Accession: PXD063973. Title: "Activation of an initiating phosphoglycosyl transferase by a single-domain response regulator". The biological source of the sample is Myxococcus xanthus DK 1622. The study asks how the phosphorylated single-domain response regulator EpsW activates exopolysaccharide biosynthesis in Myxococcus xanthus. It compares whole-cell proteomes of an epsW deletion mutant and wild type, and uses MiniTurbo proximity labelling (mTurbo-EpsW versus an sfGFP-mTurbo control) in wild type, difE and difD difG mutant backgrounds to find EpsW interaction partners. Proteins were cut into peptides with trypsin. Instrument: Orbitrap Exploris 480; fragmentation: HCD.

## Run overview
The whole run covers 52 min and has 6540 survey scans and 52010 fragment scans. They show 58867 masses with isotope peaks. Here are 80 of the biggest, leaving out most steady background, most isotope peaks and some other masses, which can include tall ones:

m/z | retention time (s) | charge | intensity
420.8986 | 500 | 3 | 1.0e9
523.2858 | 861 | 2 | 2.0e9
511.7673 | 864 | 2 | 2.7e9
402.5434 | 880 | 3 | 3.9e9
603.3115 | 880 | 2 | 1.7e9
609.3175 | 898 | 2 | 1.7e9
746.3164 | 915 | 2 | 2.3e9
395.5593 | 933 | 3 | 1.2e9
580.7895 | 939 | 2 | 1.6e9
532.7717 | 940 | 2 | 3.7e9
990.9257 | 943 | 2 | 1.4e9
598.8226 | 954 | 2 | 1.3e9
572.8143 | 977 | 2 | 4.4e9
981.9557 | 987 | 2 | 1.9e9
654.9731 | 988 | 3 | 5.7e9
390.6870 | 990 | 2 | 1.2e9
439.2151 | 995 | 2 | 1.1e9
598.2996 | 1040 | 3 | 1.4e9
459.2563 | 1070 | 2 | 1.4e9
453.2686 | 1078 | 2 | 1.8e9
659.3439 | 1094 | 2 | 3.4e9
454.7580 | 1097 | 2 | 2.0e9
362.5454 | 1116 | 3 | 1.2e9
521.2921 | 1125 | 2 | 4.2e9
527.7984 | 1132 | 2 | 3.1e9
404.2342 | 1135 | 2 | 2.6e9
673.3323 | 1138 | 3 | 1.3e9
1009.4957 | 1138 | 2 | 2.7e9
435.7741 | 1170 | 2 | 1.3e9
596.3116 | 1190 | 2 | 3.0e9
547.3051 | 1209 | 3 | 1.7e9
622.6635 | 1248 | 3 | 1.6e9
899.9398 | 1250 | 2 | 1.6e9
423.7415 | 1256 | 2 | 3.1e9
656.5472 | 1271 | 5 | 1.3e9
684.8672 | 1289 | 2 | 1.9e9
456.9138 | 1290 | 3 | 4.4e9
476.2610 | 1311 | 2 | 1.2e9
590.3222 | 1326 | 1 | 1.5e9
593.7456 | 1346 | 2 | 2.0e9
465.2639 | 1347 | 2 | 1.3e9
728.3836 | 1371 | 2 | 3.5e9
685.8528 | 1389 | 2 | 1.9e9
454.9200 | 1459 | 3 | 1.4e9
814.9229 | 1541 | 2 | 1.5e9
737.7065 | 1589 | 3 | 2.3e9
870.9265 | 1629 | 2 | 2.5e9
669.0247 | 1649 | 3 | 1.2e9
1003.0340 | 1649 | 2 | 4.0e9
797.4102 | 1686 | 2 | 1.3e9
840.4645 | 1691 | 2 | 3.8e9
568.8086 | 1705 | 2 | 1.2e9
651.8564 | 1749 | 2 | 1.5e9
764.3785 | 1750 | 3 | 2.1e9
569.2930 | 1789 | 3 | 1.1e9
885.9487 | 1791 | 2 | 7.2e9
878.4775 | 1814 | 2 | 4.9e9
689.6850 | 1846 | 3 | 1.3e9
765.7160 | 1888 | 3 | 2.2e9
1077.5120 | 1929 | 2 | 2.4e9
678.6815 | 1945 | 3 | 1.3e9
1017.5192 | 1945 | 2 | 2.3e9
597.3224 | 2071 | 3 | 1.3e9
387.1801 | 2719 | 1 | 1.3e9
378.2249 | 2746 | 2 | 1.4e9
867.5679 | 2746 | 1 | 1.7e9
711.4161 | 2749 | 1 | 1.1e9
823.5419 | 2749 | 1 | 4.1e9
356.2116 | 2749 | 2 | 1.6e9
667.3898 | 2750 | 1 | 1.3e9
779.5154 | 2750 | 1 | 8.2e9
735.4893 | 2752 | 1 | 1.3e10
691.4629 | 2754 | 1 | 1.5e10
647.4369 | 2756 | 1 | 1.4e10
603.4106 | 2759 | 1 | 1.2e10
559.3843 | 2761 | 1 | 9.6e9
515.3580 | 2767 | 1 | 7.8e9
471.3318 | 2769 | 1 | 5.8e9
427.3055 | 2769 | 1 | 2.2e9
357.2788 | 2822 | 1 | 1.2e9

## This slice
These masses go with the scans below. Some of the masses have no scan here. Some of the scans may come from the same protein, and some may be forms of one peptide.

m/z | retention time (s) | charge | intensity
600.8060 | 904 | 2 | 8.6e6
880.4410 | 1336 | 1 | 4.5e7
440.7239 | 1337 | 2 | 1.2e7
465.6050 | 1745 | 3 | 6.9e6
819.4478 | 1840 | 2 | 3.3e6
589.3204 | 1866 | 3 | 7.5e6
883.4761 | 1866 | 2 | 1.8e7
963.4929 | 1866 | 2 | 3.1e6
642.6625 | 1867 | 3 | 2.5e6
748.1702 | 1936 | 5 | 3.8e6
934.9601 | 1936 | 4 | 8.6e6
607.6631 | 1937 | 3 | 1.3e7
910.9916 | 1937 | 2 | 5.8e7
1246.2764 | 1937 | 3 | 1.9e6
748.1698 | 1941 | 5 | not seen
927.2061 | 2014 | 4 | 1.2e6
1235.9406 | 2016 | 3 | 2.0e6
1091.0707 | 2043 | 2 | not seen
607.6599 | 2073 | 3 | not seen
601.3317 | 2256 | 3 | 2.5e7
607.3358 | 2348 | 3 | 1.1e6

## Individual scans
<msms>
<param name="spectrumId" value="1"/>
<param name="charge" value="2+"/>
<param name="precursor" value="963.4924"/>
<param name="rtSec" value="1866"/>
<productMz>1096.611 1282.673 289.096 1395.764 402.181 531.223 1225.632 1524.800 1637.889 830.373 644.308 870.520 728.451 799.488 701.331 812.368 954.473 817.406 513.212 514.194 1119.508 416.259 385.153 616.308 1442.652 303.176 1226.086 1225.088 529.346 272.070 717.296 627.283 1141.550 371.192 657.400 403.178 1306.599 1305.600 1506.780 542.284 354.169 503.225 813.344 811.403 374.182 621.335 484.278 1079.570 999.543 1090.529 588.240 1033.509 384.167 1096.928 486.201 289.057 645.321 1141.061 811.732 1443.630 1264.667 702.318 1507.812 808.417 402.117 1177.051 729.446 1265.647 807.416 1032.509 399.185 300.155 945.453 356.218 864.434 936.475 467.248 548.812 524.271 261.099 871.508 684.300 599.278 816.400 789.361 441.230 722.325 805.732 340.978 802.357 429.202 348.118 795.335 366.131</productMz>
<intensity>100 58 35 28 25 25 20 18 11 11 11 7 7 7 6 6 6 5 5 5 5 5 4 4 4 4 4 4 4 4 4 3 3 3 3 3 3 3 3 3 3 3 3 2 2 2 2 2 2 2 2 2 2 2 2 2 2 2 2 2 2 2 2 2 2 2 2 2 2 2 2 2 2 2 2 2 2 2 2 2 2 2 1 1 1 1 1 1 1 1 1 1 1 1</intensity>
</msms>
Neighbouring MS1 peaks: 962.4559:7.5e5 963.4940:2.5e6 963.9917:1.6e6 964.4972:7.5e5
Annotation:
m/z 261.099: a_2
m/z 272.070: b_2-NH3
m/z 289.096: b_2
m/z 300.155: internal ELG
m/z 303.176: y_2
m/z 356.218: internal LEL
m/z 371.192: internal QLE
m/z 374.182: a_3
m/z 384.167: b_3-H2O
m/z 385.153: b_3-NH3
m/z 402.181: b_3
m/z 416.259: y_3
m/z 484.278: internal QLEL
m/z 503.225: a_4
m/z 513.212: b_4-H2O
m/z 514.194: b_4-NH3
m/z 529.346: y_4
m/z 531.223: b_4
m/z 548.812: y_10(2+)
m/z 616.308: a_5
m/z 627.283: b_5-NH3
m/z 644.308: b_5
m/z 657.400: y_5
m/z 684.300: b_6-NH3
m/z 701.331: b_6
m/z 728.451: y_6
m/z 799.488: y_7
m/z 812.368: b_7-H2O
m/z 813.344: b_7-NH3
m/z 830.373: b_7
m/z 870.520: y_8
m/z 954.473: precursor-H2O(2+)
m/z 999.543: y_9
m/z 1079.570: y_10-NH3
m/z 1096.611: y_10
m/z 1264.667: y_12-H2O
m/z 1265.647: y_12-NH3
m/z 1282.673: y_12
m/z 1395.764: y_13
m/z 1506.780: y_14-H2O
m/z 1524.800: y_14
m/z 1637.889: y_15
Best match: C(cam)QLELGEPEAAAQLLQR
Estimated confidence: 99%
Source protein: Tetratricopeptide repeat protein (MXAN_3218, Q1D7F6)

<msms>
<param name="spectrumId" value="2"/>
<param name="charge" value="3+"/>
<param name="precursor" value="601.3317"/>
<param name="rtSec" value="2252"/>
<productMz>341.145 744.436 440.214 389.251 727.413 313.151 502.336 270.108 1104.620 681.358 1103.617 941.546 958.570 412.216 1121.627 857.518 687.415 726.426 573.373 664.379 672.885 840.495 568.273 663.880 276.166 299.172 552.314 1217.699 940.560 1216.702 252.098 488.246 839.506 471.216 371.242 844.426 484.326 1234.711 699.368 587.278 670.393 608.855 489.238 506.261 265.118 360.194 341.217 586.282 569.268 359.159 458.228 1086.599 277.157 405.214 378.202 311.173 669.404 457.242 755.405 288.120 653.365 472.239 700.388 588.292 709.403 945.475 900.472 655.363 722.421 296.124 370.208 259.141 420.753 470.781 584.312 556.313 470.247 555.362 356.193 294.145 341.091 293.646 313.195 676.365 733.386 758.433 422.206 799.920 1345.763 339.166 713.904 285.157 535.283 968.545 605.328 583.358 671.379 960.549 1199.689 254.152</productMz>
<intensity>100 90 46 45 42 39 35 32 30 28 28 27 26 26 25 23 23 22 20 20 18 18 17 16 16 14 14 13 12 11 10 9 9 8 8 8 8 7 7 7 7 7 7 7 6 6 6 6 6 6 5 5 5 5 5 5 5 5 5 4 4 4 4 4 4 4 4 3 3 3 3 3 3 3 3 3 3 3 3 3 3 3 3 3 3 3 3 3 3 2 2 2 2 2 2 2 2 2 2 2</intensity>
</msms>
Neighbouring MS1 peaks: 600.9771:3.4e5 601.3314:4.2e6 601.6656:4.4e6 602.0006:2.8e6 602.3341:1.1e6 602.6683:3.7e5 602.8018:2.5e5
Annotation:
m/z 254.152: internal T(-h2o)LG
m/z 259.141: y_2-NH3
m/z 270.108: b_3-H2O
m/z 276.166: y_2
m/z 277.157: internal IY
m/z 285.157: internal LGN
m/z 288.120: b_3
m/z 299.172: internal AVQ
m/z 341.145: b_4-H2O
m/z 341.217: internal VQI
m/z 356.193: internal LGNA
m/z 359.159: b_4
m/z 360.194: internal IYT(-h2o)
m/z 370.208: internal AAVQ
m/z 371.242: y_3-H2O
m/z 389.251: y_3
m/z 405.214: internal QIY
m/z 420.753: y_8-NH3(2+)
m/z 440.214: b_5-H2O
m/z 458.228: b_5
m/z 470.781: y_9(2+)
m/z 484.326: y_4-H2O
m/z 502.336: y_4
m/z 552.314: y_10(2+)
m/z 555.362: y_5-H2O
m/z 568.273: b_6-H2O
m/z 573.373: y_5
m/z 586.282: b_6
m/z 608.855: y_11(2+)
m/z 663.880: y_12-H2O(2+)
m/z 664.379: y_12-NH3(2+)
m/z 669.404: y_6-H2O
m/z 670.393: y_6-NH3
m/z 672.885: y_12(2+)
m/z 681.358: b_7-H2O
m/z 687.415: y_6
m/z 699.368: b_7
m/z 713.904: y_13-NH3(2+)
m/z 722.421: y_13(2+)
m/z 726.426: y_7-H2O
m/z 727.413: y_7-NH3
m/z 744.436: y_7
m/z 839.506: y_8-H2O
m/z 840.495: y_8-NH3
m/z 844.426: b_8-H2O
m/z 857.518: y_8
m/z 940.560: y_9
m/z 945.475: b_9
m/z 1086.599: y_10-NH3
m/z 1103.617: y_10
m/z 1104.620: y_10 M+1
m/z 1199.689: y_11-NH3
m/z 1216.702: y_11
m/z 1217.699: y_11 M+1
Best match: ESAAVQIYT(-h2o)LGNALLTR
Estimated confidence: 90%
Source protein: Tetratricopeptide repeat protein (MXAN_3218, Q1D7F6)

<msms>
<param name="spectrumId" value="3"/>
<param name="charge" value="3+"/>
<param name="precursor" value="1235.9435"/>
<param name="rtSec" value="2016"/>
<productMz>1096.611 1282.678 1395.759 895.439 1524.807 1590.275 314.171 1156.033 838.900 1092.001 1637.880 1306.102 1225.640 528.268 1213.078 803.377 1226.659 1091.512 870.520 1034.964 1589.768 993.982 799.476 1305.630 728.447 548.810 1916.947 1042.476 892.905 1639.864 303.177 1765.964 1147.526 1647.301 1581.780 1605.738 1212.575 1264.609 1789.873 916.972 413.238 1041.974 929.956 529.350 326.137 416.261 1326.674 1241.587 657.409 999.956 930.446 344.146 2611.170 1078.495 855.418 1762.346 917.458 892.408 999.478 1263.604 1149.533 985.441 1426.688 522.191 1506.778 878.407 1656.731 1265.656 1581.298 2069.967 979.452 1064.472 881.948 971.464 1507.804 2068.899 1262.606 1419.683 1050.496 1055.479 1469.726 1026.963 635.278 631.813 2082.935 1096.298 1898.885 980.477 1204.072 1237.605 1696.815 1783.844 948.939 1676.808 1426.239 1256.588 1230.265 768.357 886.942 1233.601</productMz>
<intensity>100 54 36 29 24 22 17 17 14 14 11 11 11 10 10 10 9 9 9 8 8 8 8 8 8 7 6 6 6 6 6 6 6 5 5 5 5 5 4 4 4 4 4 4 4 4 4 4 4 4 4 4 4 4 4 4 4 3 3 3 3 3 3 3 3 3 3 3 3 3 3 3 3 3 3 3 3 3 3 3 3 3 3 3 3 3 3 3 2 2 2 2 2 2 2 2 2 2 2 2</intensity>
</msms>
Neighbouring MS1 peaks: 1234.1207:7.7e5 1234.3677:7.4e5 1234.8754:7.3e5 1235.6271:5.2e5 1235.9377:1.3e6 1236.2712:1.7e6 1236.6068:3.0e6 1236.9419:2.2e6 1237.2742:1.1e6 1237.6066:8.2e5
Relative to scan 1, this peptide measures about 1779.84 Da heavier. Recurring here: that scan's y_7, y_8, y_10, y_10(2+), y_12, y_13, y_14 and y_15. Shifted by that mass: scan 1's b_2 to 2068.899 (b_19 here).
Annotation:
m/z 303.177: y_2
m/z 314.171: b_3
m/z 326.137: internal EVD-H2O
m/z 344.146: internal EVD
m/z 413.238: b_4
m/z 416.261: y_3
m/z 528.268: b_5
m/z 529.350: y_4
m/z 548.810: y_10(2+)
m/z 657.409: y_5
m/z 728.447: y_6
m/z 799.476: y_7
m/z 803.377: b_15(2+)
m/z 838.900: b_16(2+)
m/z 855.418: b_8
m/z 870.520: y_8
m/z 886.942: b_17-NH3(2+)
m/z 895.439: b_17(2+)
m/z 1034.964: b_19(2+)
m/z 1055.479: b_10
m/z 1091.512: b_20(2+)
m/z 1096.611: y_10
m/z 1147.526: b_21-NH3(2+)
m/z 1156.033: b_21(2+)
m/z 1204.072: b_22-NH3(2+)
m/z 1212.575: b_22(2+)
m/z 1213.078: b_22(2+) M+1
m/z 1225.640: y_11
m/z 1230.265: precursor-NH3(3+)
m/z 1263.604: b_12
m/z 1264.609: b_12 M+1
m/z 1265.656: y_12-NH3
m/z 1282.678: y_12
m/z 1395.759: y_13
m/z 1419.683: b_13
m/z 1506.778: y_14-H2O
m/z 1507.804: y_14-NH3
m/z 1524.807: y_14
m/z 1589.768: y_29(2+)
m/z 1590.275: y_29(2+) M+1
m/z 1605.738: b_15
m/z 1637.880: y_15
m/z 1647.301: y_30(2+)
m/z 1676.808: b_16
m/z 1696.815: y_31(2+)
m/z 1765.964: y_16
m/z 1789.873: b_17
m/z 1916.947: y_17
m/z 2068.899: b_19
Best match: AIEVDPTEAEAHRDAALC(triox)QLELGEPEAAAQLLQR
Estimated confidence: 90%
Source protein: Tetratricopeptide repeat protein (MXAN_3218, Q1D7F6)

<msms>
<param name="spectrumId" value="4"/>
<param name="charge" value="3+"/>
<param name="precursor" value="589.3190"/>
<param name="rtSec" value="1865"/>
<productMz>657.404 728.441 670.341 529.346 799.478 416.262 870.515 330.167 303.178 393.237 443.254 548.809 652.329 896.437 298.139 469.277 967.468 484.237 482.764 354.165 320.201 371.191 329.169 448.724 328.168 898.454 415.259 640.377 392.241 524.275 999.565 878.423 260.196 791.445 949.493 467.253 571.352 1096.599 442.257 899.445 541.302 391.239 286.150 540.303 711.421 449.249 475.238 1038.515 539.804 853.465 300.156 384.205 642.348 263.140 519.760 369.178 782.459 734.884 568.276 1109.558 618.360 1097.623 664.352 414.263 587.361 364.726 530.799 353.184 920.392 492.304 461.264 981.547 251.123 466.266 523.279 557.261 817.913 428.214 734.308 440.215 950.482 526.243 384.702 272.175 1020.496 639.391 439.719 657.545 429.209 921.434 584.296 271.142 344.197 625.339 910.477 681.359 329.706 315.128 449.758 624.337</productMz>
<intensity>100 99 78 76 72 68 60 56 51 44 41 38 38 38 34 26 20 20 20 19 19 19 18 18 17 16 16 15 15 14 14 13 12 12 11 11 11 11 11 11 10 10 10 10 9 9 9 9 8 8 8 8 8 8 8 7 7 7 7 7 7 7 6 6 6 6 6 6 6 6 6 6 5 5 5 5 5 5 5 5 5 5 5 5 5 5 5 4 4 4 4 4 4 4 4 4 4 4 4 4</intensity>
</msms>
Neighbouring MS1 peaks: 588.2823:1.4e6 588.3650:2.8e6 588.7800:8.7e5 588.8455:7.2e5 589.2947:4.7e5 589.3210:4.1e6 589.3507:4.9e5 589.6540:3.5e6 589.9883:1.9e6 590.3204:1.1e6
Relative to scan 1, the neutral mass is about 160.04 Da lighter. The two peak together, so the shorter may have broken off the longer in the ion source. Recurring here: that scan's y_3, y_4, y_5, y_6, y_7, y_8, y_9 and y_10(2+). Shifted by that mass: that scan's b_4 to 371.191 (b_3 here), b_6 to 541.302 (b_5 here), b_7 to 670.341 (b_6 here).
Annotation:
m/z 271.142: internal AAQ
m/z 286.150: y_2-NH3
m/z 298.139: internal PEA
m/z 300.156: internal ELG
m/z 303.178: y_2
m/z 353.184: b_3-H2O
m/z 354.165: b_3-NH3
m/z 364.726: y_6(2+)
m/z 369.178: internal PEAA
m/z 371.191: b_3
m/z 416.262: y_3
m/z 440.215: internal PEAAA
m/z 466.266: b_4-H2O
m/z 467.253: b_4-NH3
m/z 524.275: b_5-NH3
m/z 529.346: y_4
m/z 539.804: y_10-H2O(2+)
m/z 540.303: y_10-H2O(2+) M+1
m/z 541.302: b_5
m/z 548.809: y_10(2+)
m/z 568.276: internal PEAAAQ
m/z 640.377: y_5-NH3
m/z 642.348: a_6
m/z 652.329: b_6-H2O
m/z 657.404: y_5
m/z 670.341: b_6
m/z 711.421: y_6-NH3
m/z 728.441: y_6
m/z 782.459: y_7-NH3
m/z 799.478: y_7
m/z 870.515: y_8
m/z 878.423: b_8-H2O
m/z 896.437: b_8
m/z 967.468: b_9
m/z 981.547: y_9-H2O
m/z 999.565: y_9
m/z 1020.496: b_10-H2O
m/z 1038.515: b_10
m/z 1109.558: b_11
Best match: QLELGEPEAAAQLLQR
Estimated confidence: 99%
Source protein: Tetratricopeptide repeat protein (MXAN_3218, Q1D7F6)

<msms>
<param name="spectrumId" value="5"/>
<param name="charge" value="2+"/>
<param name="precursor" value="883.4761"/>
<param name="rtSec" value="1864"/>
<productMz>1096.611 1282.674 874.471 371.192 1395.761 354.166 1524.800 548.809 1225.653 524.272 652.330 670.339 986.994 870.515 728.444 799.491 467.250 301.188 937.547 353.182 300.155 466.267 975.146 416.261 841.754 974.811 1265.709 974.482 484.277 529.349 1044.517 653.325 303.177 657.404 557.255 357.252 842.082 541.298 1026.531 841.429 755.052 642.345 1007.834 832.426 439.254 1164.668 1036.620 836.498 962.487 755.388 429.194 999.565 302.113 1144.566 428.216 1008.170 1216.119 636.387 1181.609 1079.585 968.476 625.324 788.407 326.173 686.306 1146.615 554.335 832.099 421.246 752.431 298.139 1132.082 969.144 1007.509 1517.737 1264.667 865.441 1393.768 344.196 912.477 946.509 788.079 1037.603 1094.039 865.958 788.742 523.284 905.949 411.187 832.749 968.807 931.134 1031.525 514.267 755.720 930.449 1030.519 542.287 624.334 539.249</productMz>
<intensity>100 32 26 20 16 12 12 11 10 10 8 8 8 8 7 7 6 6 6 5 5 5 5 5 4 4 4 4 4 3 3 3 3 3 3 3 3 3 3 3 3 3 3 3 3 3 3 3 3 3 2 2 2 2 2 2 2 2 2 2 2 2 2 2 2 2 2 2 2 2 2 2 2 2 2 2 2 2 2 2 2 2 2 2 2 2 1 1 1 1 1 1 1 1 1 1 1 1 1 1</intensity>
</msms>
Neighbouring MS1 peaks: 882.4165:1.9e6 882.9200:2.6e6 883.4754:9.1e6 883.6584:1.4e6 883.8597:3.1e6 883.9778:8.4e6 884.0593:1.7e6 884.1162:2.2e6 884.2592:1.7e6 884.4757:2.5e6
Same neutral mass as scan 4, at another charge and at about the same time. Shared peaks include scan 4's y_2, y_3, y_4, y_5, y_6, y_8, y_9 and y_10(2+).
Annotation:
m/z 298.139: internal PEA
m/z 300.155: internal ELG
m/z 303.177: y_2
m/z 353.182: b_3-H2O
m/z 354.166: b_3-NH3
m/z 371.192: b_3
m/z 416.261: y_3
m/z 429.194: internal ELGE
m/z 466.267: b_4-H2O
m/z 467.250: b_4-NH3
m/z 484.277: b_4
m/z 523.284: b_5-H2O
m/z 524.272: b_5-NH3
m/z 529.349: y_4
m/z 541.298: b_5
m/z 548.809: y_10(2+)
m/z 642.345: a_6
m/z 652.330: b_6-H2O
m/z 657.404: y_5
m/z 670.339: b_6
m/z 728.444: y_6
m/z 870.515: y_8
m/z 874.471: precursor-H2O(2+)
m/z 999.565: y_9
m/z 1079.585: y_10-NH3
m/z 1096.611: y_10
m/z 1225.653: y_11
m/z 1264.667: y_12-H2O
m/z 1282.674: y_12
m/z 1395.761: y_13
m/z 1524.800: y_14
Best match: QLELGEPEAAAQLLQR
Estimated confidence: 99%
Source protein: Tetratricopeptide repeat protein (MXAN_3218, Q1D7F6)

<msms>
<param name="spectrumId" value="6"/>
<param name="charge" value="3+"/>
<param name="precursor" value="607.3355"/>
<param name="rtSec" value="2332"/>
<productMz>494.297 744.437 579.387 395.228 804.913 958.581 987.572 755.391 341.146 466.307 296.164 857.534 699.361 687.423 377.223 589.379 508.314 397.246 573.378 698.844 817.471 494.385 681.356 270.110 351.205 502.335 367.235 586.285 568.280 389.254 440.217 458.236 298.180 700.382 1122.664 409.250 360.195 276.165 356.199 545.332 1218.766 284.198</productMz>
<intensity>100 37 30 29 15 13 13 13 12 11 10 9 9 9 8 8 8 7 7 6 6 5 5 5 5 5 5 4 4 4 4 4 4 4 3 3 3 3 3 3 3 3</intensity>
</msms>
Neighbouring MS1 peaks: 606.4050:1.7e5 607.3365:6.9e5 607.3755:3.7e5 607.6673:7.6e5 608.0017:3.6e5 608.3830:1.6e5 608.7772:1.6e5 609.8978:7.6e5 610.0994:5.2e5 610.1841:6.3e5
Relative to scan 2, the neutral mass is about 18.01 Da heavier. The peaks in common include scan 2's b_7, y_2, y_3, y_4, y_5, y_6, y_7 and y_8. Moved by the same mass: scan 2's y_9 to 958.581.
Annotation:
m/z 270.110: b_3-H2O
m/z 276.165: y_2
m/z 341.146: b_4-H2O
m/z 389.254: y_3
m/z 440.217: b_5-H2O
m/z 458.236: b_5
m/z 502.335: y_4
m/z 568.280: b_6-H2O
m/z 573.378: y_5
m/z 586.285: b_6
m/z 681.356: b_7-H2O
m/z 687.423: y_6
m/z 699.361: b_7
m/z 744.437: y_7
m/z 857.534: y_8
m/z 958.581: y_9
Best match: ESAAVQIYTLGNALLTR
Estimated confidence: 99%
Source protein: Tetratricopeptide repeat protein (MXAN_3218, Q1D7F6)

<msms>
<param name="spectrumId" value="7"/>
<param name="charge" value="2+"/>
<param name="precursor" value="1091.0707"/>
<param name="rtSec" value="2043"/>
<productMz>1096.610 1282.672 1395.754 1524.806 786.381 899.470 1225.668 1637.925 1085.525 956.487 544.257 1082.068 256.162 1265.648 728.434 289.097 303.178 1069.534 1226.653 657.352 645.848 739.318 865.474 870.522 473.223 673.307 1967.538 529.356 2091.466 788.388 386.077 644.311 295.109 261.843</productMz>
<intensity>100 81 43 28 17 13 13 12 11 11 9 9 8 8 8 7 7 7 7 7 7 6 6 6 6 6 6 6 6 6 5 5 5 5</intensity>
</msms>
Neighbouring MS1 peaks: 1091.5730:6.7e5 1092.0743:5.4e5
Compared with scan 1, the neutral mass is about 255.16 Da heavier. The peaks in common include scan 1's y_2, y_4, y_8, y_10, y_12, y_13 and y_14. Shifted by that mass: that scan's b_2 to 544.257 (b_5 here), b_4 to 786.381 (b_7 here), b_5 to 899.470 (b_8 here), b_6 to 956.487 (b_9 here), b_7 to 1085.525 (b_10 here).
Annotation:
m/z 256.162: b_3
m/z 289.097: internal C(cam)Q
m/z 303.178: y_2
m/z 529.356: y_4
m/z 544.257: b_5
m/z 728.434: y_6
m/z 786.381: b_7
m/z 870.522: y_8
m/z 899.470: b_8
m/z 956.487: b_9
m/z 1082.068: precursor-H2O(2+)
m/z 1085.525: b_10
m/z 1096.610: y_10
m/z 1225.668: y_11
m/z 1265.648: y_12-NH3
m/z 1282.672: y_12
m/z 1395.754: y_13
m/z 1524.806: y_14
Best match: AALC(cam)QLELGEPEAAAQLLQR
Estimated confidence: 99%
Source protein: Tetratricopeptide repeat protein (MXAN_3218, Q1D7F6)

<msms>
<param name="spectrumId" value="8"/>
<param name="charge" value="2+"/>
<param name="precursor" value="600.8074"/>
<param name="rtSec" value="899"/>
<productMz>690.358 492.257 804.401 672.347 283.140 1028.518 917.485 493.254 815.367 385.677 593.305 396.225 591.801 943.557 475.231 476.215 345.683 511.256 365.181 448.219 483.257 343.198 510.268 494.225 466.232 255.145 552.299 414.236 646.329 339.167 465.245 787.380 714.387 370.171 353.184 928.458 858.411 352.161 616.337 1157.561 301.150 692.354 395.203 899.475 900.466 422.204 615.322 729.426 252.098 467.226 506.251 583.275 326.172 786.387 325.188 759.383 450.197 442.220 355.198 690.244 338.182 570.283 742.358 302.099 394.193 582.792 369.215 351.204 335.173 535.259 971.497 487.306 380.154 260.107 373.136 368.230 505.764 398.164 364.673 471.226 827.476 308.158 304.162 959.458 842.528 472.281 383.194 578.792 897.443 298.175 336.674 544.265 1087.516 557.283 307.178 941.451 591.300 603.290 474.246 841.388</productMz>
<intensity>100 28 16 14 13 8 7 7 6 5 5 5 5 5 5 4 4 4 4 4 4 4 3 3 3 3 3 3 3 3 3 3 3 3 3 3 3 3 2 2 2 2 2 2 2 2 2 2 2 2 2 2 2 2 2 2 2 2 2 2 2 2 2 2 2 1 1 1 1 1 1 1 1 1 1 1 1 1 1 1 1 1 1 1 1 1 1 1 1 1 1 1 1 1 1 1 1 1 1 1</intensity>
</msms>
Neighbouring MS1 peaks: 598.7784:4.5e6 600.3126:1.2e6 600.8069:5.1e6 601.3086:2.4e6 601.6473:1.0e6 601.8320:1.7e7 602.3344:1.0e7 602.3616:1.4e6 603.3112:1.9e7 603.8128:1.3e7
Annotation:
m/z 308.158: internal TQ(-nh3)L-H2O
m/z 325.188: internal LNP
m/z 326.172: internal TQ(-nh3)L
m/z 336.674: y_6-H2O(2+)
m/z 338.182: y_2
m/z 339.167: internal Q(-nh3)LN
m/z 345.683: y_6(2+)
m/z 353.184: internal PTPG
m/z 394.193: y_7-NH3(2+)
m/z 395.203: y_3
m/z 474.246: y_4-H2O
m/z 475.231: y_4-NH3
m/z 483.257: a_5
m/z 492.257: y_4
m/z 494.225: b_5-NH3
m/z 506.251: y_9-NH3(2+)
m/z 511.256: b_5
m/z 591.801: precursor-H2O(2+)
m/z 593.305: y_5
m/z 672.347: y_6-H2O
m/z 690.358: y_6
m/z 786.387: y_7-H2O
m/z 787.380: y_7-NH3
m/z 804.401: y_7
m/z 899.475: y_8-H2O
m/z 900.466: y_8-NH3
m/z 917.485: y_8
m/z 1028.518: y_9
Best match: ATQ(-nh3)LNPTPGYR
Estimated confidence: 25%
Alternative assignments: ATQLN(-nh3)PTPGYR (10%)
Positional isomers that this scan does not fully resolve.
Source protein: Tetratricopeptide repeat protein (MXAN_3218, Q1D7F6), if the peptide is right

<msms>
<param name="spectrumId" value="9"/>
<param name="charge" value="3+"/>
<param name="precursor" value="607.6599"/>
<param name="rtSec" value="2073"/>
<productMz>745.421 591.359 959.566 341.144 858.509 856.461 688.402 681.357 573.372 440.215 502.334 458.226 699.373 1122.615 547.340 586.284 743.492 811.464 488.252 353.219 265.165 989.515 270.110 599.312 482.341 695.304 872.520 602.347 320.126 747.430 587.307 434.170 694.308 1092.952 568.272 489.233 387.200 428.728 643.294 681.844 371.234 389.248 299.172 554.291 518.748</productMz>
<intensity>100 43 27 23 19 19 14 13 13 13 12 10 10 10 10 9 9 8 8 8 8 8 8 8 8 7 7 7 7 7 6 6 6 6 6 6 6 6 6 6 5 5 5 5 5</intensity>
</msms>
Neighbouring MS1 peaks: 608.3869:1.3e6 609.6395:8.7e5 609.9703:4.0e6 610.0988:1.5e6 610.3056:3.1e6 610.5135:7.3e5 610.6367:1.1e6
Relative to scan 6, the neutral mass is about 0.97 Da heavier. Recurring here: scan 6's b_5, b_6, b_7, y_3, y_4 and y_5. Moved by the same mass: that scan's y_6 to 688.402, y_7 to 745.421, y_8 to 858.509, y_9 to 959.566.
Annotation:
m/z 270.110: b_3-H2O
m/z 299.172: internal AVQ
m/z 341.144: b_4-H2O
m/z 389.248: y_3
m/z 440.215: b_5-H2O
m/z 458.226: b_5
m/z 502.334: y_4
m/z 568.272: b_6-H2O
m/z 573.372: y_5
m/z 586.284: b_6
m/z 681.357: b_7-H2O
m/z 688.402: y_6
m/z 699.373: b_7
m/z 745.421: y_7
m/z 858.509: y_8
m/z 959.566: y_9
m/z 1122.615: y_10
Best match: ESAAVQIYTLGN(deam)ALLTR
Estimated confidence: 90%
Source protein: Tetratricopeptide repeat protein (MXAN_3218, Q1D7F6)

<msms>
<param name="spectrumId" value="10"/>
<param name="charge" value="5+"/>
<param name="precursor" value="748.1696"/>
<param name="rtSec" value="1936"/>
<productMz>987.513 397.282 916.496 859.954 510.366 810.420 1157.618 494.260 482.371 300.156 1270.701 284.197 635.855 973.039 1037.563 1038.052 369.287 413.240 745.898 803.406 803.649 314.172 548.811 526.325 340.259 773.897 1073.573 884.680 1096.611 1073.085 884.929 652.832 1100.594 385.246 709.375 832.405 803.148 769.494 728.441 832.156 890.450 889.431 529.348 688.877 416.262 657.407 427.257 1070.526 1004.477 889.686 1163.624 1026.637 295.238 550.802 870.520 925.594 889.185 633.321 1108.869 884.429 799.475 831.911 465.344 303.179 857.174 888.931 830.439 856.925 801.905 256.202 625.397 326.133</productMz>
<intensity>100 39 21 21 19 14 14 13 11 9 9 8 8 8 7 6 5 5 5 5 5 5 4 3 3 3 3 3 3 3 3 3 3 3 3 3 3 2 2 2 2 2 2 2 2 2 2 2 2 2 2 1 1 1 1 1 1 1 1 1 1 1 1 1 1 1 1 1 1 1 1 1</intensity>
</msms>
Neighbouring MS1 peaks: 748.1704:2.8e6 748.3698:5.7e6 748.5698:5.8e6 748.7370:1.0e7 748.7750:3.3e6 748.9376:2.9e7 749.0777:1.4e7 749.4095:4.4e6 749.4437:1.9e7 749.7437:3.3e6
Annotation:
m/z 303.179: y_2
m/z 314.172: b_3
m/z 385.246: a_4
m/z 413.240: b_4
m/z 416.262: y_3
m/z 529.348: y_4
m/z 548.811: y_10(2+)
m/z 652.832: y_12(2+)
m/z 657.407: y_5
m/z 709.375: y_13(2+)
m/z 728.441: y_6
m/z 773.897: y_14(2+)
m/z 799.475: y_7
m/z 830.439: y_15(2+)
m/z 870.520: y_8
m/z 1070.526: y_29(3+)
m/z 1096.611: y_10
m/z 1108.869: y_30(3+)
Best match: AIEVDPTEAEAHRDAALC(cam)QLELGEPEAAAQLLQR with a sodium ion in place of a proton (+21.982 Da); the site is not settled
Estimated confidence: 40%
Source protein: Tetratricopeptide repeat protein (MXAN_3218, Q1D7F6), if the peptide is right

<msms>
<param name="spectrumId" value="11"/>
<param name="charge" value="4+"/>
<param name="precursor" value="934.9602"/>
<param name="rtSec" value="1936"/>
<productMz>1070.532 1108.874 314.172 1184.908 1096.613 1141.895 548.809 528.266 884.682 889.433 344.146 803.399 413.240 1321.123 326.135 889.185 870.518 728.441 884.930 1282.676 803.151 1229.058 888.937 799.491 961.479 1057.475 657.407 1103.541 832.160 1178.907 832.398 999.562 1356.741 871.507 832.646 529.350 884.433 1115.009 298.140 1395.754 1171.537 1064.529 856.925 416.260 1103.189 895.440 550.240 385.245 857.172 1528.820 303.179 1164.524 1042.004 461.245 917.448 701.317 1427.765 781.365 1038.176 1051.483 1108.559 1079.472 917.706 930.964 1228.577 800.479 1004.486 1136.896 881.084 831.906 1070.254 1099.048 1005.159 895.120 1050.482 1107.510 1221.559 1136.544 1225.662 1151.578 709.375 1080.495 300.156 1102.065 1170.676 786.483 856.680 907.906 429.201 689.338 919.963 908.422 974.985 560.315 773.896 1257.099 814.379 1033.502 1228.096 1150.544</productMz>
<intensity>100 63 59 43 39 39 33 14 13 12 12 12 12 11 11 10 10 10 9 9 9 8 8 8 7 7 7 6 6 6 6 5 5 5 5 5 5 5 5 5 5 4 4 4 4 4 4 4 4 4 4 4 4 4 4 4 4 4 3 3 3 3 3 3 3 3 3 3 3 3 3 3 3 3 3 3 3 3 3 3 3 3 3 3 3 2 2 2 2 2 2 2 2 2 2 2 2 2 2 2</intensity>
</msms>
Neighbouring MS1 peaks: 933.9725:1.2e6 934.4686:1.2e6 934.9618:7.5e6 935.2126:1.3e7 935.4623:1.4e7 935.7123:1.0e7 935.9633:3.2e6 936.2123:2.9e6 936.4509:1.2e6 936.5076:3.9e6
Against scan 3, the neutral mass is about 31.00 Da heavier. Shared peaks include scan 3's y_6, y_7, y_8, y_10, y_10(2+), y_11, y_12 and y_13. Shifted by that mass, divided by the ion's charge: scan 3's b_21(2+) to 1171.537, b_22(2+) to 1228.096.
Annotation:
m/z 298.140: internal PEA
m/z 300.156: internal LGE
m/z 303.179: y_2
m/z 314.172: b_3
m/z 326.135: internal EVD-H2O
m/z 344.146: internal EVD
m/z 385.245: a_4
m/z 413.240: b_4
m/z 416.260: y_3
m/z 528.266: b_5
m/z 529.350: y_4
m/z 548.809: y_10(2+)
m/z 657.407: y_5
m/z 728.441: y_6
m/z 773.896: y_14(2+)
m/z 781.365: b_21(3+)
m/z 799.491: y_7
m/z 870.518: y_8
m/z 881.084: b_24(3+)
m/z 888.937: y_32(4+)
m/z 889.185: y_32(4+) M+1
m/z 889.433: y_32(4+) M+2
m/z 895.440: b_17(2+)
m/z 961.479: y_26(3+)
m/z 999.562: y_9
m/z 1004.486: y_27(3+)
m/z 1038.176: y_28(3+)
m/z 1070.532: y_29(3+)
m/z 1096.613: y_10
m/z 1102.065: y_20(2+)
m/z 1108.874: y_30(3+)
m/z 1141.895: y_31(3+)
m/z 1171.537: b_21(2+)
m/z 1184.908: y_32(3+)
m/z 1225.662: y_11
m/z 1228.096: b_22(2+)
m/z 1282.676: y_12
m/z 1321.123: b_24(2+)
m/z 1395.754: y_13
Best match: AIEVDPTEAEAHRDAALC(cam)QLELGEPEAAAQLLQR with a sodium ion in place of a proton (+21.982 Da); the site is not settled
Estimated confidence: 90%
Source protein: Tetratricopeptide repeat protein (MXAN_3218, Q1D7F6)

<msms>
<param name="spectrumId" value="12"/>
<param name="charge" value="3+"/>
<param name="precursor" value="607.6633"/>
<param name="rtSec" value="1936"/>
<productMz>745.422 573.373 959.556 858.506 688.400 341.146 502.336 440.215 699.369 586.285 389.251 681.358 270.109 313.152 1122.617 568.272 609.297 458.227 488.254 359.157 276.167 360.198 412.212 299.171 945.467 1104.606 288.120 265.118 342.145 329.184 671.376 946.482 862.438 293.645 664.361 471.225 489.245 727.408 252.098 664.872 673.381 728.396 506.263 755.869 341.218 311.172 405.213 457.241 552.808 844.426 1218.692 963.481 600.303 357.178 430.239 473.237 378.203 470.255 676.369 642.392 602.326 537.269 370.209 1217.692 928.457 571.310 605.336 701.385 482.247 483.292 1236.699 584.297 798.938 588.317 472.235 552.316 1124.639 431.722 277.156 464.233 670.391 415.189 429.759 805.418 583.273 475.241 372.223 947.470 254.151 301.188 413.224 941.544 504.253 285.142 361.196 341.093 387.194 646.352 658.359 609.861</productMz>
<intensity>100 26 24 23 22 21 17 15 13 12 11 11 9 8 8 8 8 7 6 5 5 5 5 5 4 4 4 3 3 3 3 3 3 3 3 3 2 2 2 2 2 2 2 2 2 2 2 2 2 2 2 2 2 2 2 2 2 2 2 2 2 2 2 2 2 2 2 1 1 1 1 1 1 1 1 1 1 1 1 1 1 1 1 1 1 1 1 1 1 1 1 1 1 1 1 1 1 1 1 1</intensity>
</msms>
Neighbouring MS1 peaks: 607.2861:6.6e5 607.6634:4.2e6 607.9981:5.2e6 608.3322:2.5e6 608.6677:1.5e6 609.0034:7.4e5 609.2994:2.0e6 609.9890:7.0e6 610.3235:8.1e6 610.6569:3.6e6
The same precursor as scan 9, but 2 min earlier. Shared peaks include scan 9's y_3, y_4, y_5, y_6, y_7, y_8, y_9 and y_10.
Annotation:
m/z 265.118: internal YT
m/z 270.109: b_3-H2O
m/z 276.167: y_2
m/z 277.156: internal IY
m/z 288.120: b_3
m/z 299.171: internal AVQ
m/z 329.184: internal SAAV
m/z 341.146: b_4-H2O
m/z 341.218: internal VQI
m/z 357.178: internal LGN(deam)A
m/z 359.157: b_4
m/z 370.209: internal AAVQ
m/z 372.223: y_3-NH3
m/z 378.203: internal IYT
m/z 389.251: y_3
m/z 405.213: internal QIY
m/z 429.759: y_8(2+)
m/z 440.215: b_5-H2O
m/z 458.227: b_5
m/z 502.336: y_4
m/z 506.263: internal QIYT
m/z 552.808: y_10-H2O(2+)
m/z 568.272: b_6-H2O
m/z 573.373: y_5
m/z 586.285: b_6
m/z 670.391: y_6-H2O
m/z 671.376: y_6-NH3
m/z 673.381: y_12-H2O(2+)
m/z 681.358: b_7-H2O
m/z 688.400: y_6
m/z 699.369: b_7
m/z 727.408: y_7-H2O
m/z 728.396: y_7-NH3
m/z 745.422: y_7
m/z 844.426: b_8-H2O
m/z 858.506: y_8
m/z 862.438: b_8
m/z 941.544: y_9-H2O
m/z 945.467: b_9-H2O
m/z 959.556: y_9
m/z 963.481: b_9
m/z 1104.606: y_10-H2O
m/z 1122.617: y_10
m/z 1217.692: y_11-H2O
m/z 1218.692: y_11-H2O M+1
Best match: ESAAVQIYTLGN(deam)ALLTR
Estimated confidence: 99%
Source protein: Tetratricopeptide repeat protein (MXAN_3218, Q1D7F6)

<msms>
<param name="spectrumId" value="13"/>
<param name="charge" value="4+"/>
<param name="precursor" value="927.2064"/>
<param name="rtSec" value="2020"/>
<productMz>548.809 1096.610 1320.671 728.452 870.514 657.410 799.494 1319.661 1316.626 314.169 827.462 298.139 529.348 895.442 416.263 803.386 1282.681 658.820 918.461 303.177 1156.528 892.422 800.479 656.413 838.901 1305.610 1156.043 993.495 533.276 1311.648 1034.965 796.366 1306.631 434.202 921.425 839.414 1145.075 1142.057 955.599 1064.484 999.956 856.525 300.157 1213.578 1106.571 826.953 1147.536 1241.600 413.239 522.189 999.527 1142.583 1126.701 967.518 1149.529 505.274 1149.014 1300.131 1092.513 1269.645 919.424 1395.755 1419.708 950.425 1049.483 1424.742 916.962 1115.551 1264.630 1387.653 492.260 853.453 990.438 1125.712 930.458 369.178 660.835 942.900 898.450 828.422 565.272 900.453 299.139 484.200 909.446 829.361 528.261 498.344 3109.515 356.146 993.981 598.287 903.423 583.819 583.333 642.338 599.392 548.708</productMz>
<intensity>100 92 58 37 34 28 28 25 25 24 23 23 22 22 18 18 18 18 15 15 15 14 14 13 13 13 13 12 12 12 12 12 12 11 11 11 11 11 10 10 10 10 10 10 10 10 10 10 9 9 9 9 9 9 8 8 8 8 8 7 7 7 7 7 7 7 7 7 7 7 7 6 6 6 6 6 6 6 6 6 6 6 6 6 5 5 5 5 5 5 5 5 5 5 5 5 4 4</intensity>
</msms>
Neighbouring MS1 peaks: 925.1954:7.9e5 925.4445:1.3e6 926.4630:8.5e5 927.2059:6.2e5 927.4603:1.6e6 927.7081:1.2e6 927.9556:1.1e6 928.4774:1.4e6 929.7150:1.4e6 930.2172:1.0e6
The same neutral mass as scan 3, in a different charge state and at about the same time. Recurring here: that scan's y_5, y_6, y_7, y_8, y_10, y_10(2+), y_12 and y_13.
Annotation:
m/z 298.139: internal PEA
m/z 300.157: internal ELG
m/z 303.177: y_2
m/z 314.169: b_3
m/z 356.146: internal EPE
m/z 369.178: internal PEAA
m/z 413.239: b_4
m/z 416.263: y_3
m/z 522.189: internal C(triox)QLE
m/z 528.261: b_5
m/z 529.348: y_4
m/z 548.809: y_10(2+)
m/z 657.410: y_5
m/z 728.452: y_6
m/z 799.494: y_7
m/z 803.386: b_15(2+)
m/z 838.901: b_16(2+)
m/z 870.514: y_8
m/z 895.442: b_17(2+)
m/z 909.446: y_33(4+)
m/z 1034.965: b_19(2+)
m/z 1096.610: y_10
m/z 1147.536: b_21-NH3(2+)
m/z 1156.043: b_21(2+)
m/z 1282.681: y_12
m/z 1305.610: b_24(2+)
m/z 1395.755: y_13
m/z 1419.708: b_13
Best match: AIEVDPTEAEAHRDAALC(triox)QLELGEPEAAAQLLQR
Estimated confidence: 85%
Source protein: Tetratricopeptide repeat protein (MXAN_3218, Q1D7F6)

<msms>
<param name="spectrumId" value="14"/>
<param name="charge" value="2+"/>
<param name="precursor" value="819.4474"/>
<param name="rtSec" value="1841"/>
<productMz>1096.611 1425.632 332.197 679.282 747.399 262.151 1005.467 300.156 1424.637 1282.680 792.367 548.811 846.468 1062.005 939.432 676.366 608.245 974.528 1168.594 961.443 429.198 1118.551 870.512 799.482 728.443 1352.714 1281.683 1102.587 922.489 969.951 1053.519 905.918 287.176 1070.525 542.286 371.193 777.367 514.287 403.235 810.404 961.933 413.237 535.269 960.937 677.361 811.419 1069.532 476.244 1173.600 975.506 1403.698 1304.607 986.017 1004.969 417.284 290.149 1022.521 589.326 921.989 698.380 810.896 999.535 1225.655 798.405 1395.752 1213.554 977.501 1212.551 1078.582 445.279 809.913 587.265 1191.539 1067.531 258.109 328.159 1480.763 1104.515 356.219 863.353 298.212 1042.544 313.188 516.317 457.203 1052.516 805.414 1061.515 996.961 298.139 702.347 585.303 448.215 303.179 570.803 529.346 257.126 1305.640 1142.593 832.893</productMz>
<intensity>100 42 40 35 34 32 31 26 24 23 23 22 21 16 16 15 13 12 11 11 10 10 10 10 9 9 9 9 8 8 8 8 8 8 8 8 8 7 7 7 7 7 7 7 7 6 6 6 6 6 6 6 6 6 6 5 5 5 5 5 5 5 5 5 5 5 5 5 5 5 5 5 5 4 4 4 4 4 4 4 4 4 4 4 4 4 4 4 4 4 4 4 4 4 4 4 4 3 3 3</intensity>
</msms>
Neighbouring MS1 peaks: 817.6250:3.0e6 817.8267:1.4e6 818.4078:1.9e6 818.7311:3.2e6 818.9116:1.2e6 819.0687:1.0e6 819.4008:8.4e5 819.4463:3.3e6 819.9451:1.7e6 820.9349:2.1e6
Compared with scan 4, the neutral mass is about 128.05 Da lighter. Shared peaks include that scan's y_2, y_4, y_6, y_7, y_8 and y_10(2+). Moved by the same mass: that scan's b_5 to 413.237 (b_4 here), b_6 to 542.286 (b_5 here).
Annotation:
m/z 298.139: internal PEA
m/z 300.156: internal ELG
m/z 303.179: y_2
m/z 313.188: internal AQL
m/z 356.219: b_3
m/z 413.237: b_4
m/z 429.198: internal ELGE
m/z 514.287: a_5
m/z 529.346: y_4
m/z 542.286: b_5
m/z 548.811: y_10(2+)
m/z 698.380: y_13(2+)
m/z 728.443: y_6
m/z 799.482: y_7
m/z 870.512: y_8
m/z 1096.611: y_10
m/z 1225.655: y_11
m/z 1282.680: y_12
m/z 1395.752: y_13
Best match: LELGEPEAAAQLLQR
Estimated confidence: 99%
Source protein: Tetratricopeptide repeat protein (MXAN_3218, Q1D7F6)

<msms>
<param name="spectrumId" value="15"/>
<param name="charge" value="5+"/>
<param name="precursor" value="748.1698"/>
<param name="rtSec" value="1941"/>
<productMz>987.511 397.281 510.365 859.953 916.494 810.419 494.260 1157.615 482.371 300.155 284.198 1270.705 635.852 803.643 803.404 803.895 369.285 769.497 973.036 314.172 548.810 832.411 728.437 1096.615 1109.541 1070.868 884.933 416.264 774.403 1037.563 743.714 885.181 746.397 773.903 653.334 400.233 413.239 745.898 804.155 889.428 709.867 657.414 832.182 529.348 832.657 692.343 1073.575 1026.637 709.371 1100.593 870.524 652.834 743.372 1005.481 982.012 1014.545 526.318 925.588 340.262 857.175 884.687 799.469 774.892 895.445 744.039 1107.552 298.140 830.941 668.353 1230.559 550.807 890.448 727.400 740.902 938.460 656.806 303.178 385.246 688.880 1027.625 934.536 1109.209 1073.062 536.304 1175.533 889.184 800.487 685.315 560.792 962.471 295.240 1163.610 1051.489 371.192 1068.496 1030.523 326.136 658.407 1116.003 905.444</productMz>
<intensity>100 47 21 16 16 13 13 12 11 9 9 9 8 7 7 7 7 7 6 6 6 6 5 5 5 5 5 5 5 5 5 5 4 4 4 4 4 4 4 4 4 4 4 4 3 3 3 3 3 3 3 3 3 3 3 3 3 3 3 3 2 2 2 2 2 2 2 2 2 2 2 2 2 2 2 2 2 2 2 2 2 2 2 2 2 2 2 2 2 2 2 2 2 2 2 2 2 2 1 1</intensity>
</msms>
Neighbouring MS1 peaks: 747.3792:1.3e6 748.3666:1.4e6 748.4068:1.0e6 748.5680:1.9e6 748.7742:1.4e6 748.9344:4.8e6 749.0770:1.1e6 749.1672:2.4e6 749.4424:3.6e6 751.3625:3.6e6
Annotation:
m/z 303.178: y_2
m/z 314.172: b_3
m/z 385.246: a_4
m/z 413.239: b_4
m/z 416.264: y_3
m/z 529.348: y_4
m/z 548.810: y_10(2+)
m/z 652.834: y_12(2+)
m/z 653.334: y_12(2+) M+1
m/z 657.414: y_5
m/z 709.371: y_13(2+)
m/z 709.867: y_13(2+) M+1
m/z 728.437: y_6
m/z 773.903: y_14(2+)
m/z 774.403: y_14(2+) M+1
m/z 799.469: y_7
m/z 870.524: y_8
m/z 895.445: b_17(2+)
m/z 1096.615: y_10
Best match: AIEVDPTEAEAHRDAALC(cam)QLELGEPEAAAQLLQR and a sodium ion in place of a proton (+21.982 Da), position not fixed by the fragments
Estimated confidence: 40%
Source protein: Tetratricopeptide repeat protein (MXAN_3218, Q1D7F6), if the peptide is right

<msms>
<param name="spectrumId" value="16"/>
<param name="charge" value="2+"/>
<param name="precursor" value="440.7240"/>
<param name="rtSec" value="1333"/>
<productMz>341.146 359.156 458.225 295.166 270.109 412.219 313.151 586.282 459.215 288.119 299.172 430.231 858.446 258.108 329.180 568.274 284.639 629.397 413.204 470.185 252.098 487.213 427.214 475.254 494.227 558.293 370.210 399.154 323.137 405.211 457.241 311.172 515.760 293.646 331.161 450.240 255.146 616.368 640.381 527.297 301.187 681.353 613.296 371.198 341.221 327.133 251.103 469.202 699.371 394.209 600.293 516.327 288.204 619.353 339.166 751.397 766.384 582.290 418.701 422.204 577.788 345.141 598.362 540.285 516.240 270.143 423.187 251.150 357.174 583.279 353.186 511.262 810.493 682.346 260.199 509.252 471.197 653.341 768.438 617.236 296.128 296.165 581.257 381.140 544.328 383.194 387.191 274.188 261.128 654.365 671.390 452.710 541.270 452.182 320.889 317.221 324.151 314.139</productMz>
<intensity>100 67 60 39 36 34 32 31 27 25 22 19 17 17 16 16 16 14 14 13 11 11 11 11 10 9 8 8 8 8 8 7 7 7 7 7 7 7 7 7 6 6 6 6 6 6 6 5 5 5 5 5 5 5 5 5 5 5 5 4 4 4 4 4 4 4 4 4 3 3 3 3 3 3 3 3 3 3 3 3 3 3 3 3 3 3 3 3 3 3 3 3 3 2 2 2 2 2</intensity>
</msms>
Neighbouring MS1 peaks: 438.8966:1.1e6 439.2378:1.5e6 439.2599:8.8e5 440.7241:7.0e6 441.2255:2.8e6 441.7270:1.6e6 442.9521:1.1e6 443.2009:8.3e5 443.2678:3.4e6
Compared with scan 6, this peptide measures about 939.55 Da lighter. Recurring here: scan 6's b_5, b_6 and b_7.
Annotation:
m/z 270.109: b_3-H2O
m/z 288.119: b_3
m/z 295.166: y_2
m/z 299.172: internal AVQ
m/z 329.180: internal SAAV
m/z 331.161: a_4
m/z 341.146: b_4-H2O
m/z 341.221: internal VQI
m/z 359.156: b_4
m/z 370.210: internal AAVQ
m/z 405.211: y_3-H2O
m/z 430.231: a_5
m/z 458.225: b_5
m/z 568.274: b_6-H2O
m/z 586.282: b_6
m/z 681.353: b_7-H2O
m/z 682.346: b_7-NH3
m/z 699.371: b_7
m/z 751.397: y_7
Best match: ESAAVQIY
Estimated confidence: 98%
Source protein: Tetratricopeptide repeat protein (MXAN_3218, Q1D7F6)

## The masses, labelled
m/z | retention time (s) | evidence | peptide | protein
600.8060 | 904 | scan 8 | ATQ(-nh3)LNPTPGYR (only a guess) | Tetratricopeptide repeat protein (Q1D7F6), if the peptide is right
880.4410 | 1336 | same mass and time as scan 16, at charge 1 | ESAAVQIY | Tetratricopeptide repeat protein (Q1D7F6)
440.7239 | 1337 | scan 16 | ESAAVQIY | Tetratricopeptide repeat protein (Q1D7F6)
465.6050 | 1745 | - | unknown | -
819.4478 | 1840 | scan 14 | LELGEPEAAAQLLQR | Tetratricopeptide repeat protein (Q1D7F6)
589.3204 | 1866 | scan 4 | QLELGEPEAAAQLLQR | Tetratricopeptide repeat protein (Q1D7F6)
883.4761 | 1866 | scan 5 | QLELGEPEAAAQLLQR | Tetratricopeptide repeat protein (Q1D7F6)
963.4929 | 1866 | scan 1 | C(cam)QLELGEPEAAAQLLQR | Tetratricopeptide repeat protein (Q1D7F6)
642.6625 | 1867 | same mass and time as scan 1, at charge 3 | C(cam)QLELGEPEAAAQLLQR | Tetratricopeptide repeat protein (Q1D7F6)
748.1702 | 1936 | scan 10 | AIEVDPTEAEAHRDAALC(cam)QLELGEPEAAAQLLQR with a sodium ion in place of a proton (+21.982 Da); the site is not settled (only a guess) | Tetratricopeptide repeat protein (Q1D7F6), if the peptide is right
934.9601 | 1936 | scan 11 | AIEVDPTEAEAHRDAALC(cam)QLELGEPEAAAQLLQR with a sodium ion in place of a proton (+21.982 Da) (unlocalised) | Tetratricopeptide repeat protein (Q1D7F6)
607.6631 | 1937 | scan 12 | ESAAVQIYTLGN(deam)ALLTR | Tetratricopeptide repeat protein (Q1D7F6)
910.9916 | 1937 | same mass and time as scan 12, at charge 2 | ESAAVQIYTLGN(deam)ALLTR | Tetratricopeptide repeat protein (Q1D7F6)
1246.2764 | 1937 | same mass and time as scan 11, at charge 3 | AIEVDPTEAEAHRDAALC(cam)QLELGEPEAAAQLLQR, carrying a sodium ion in place of a proton (+21.982 Da) at an undetermined site | Tetratricopeptide repeat protein (Q1D7F6)
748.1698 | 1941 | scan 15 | AIEVDPTEAEAHRDAALC(cam)QLELGEPEAAAQLLQR, carrying a sodium ion in place of a proton (+21.982 Da) at an undetermined site (only a guess) | Tetratricopeptide repeat protein (Q1D7F6), if the peptide is right
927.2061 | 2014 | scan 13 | AIEVDPTEAEAHRDAALC(triox)QLELGEPEAAAQLLQR | Tetratricopeptide repeat protein (Q1D7F6)
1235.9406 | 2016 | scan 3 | AIEVDPTEAEAHRDAALC(triox)QLELGEPEAAAQLLQR | Tetratricopeptide repeat protein (Q1D7F6)
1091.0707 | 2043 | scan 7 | AALC(cam)QLELGEPEAAAQLLQR | Tetratricopeptide repeat protein (Q1D7F6)
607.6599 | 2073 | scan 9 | ESAAVQIYTLGN(deam)ALLTR | Tetratricopeptide repeat protein (Q1D7F6)
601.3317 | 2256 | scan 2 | ESAAVQIYT(-h2o)LGNALLTR | Tetratricopeptide repeat protein (Q1D7F6)
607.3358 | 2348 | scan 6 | ESAAVQIYTLGNALLTR | Tetratricopeptide repeat protein (Q1D7F6)

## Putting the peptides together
- Scans 1, 2, 3, 4, 5, 6, 7, 9, 11, 12, 13, 14 and 16: 7 peptides of Tetratricopeptide repeat protein (MXAN_3218, Q1D7F6). These scans cover residues 65-98 and 110-126 of its 188 residues. Scans 8, 10 and 15 may belong here too.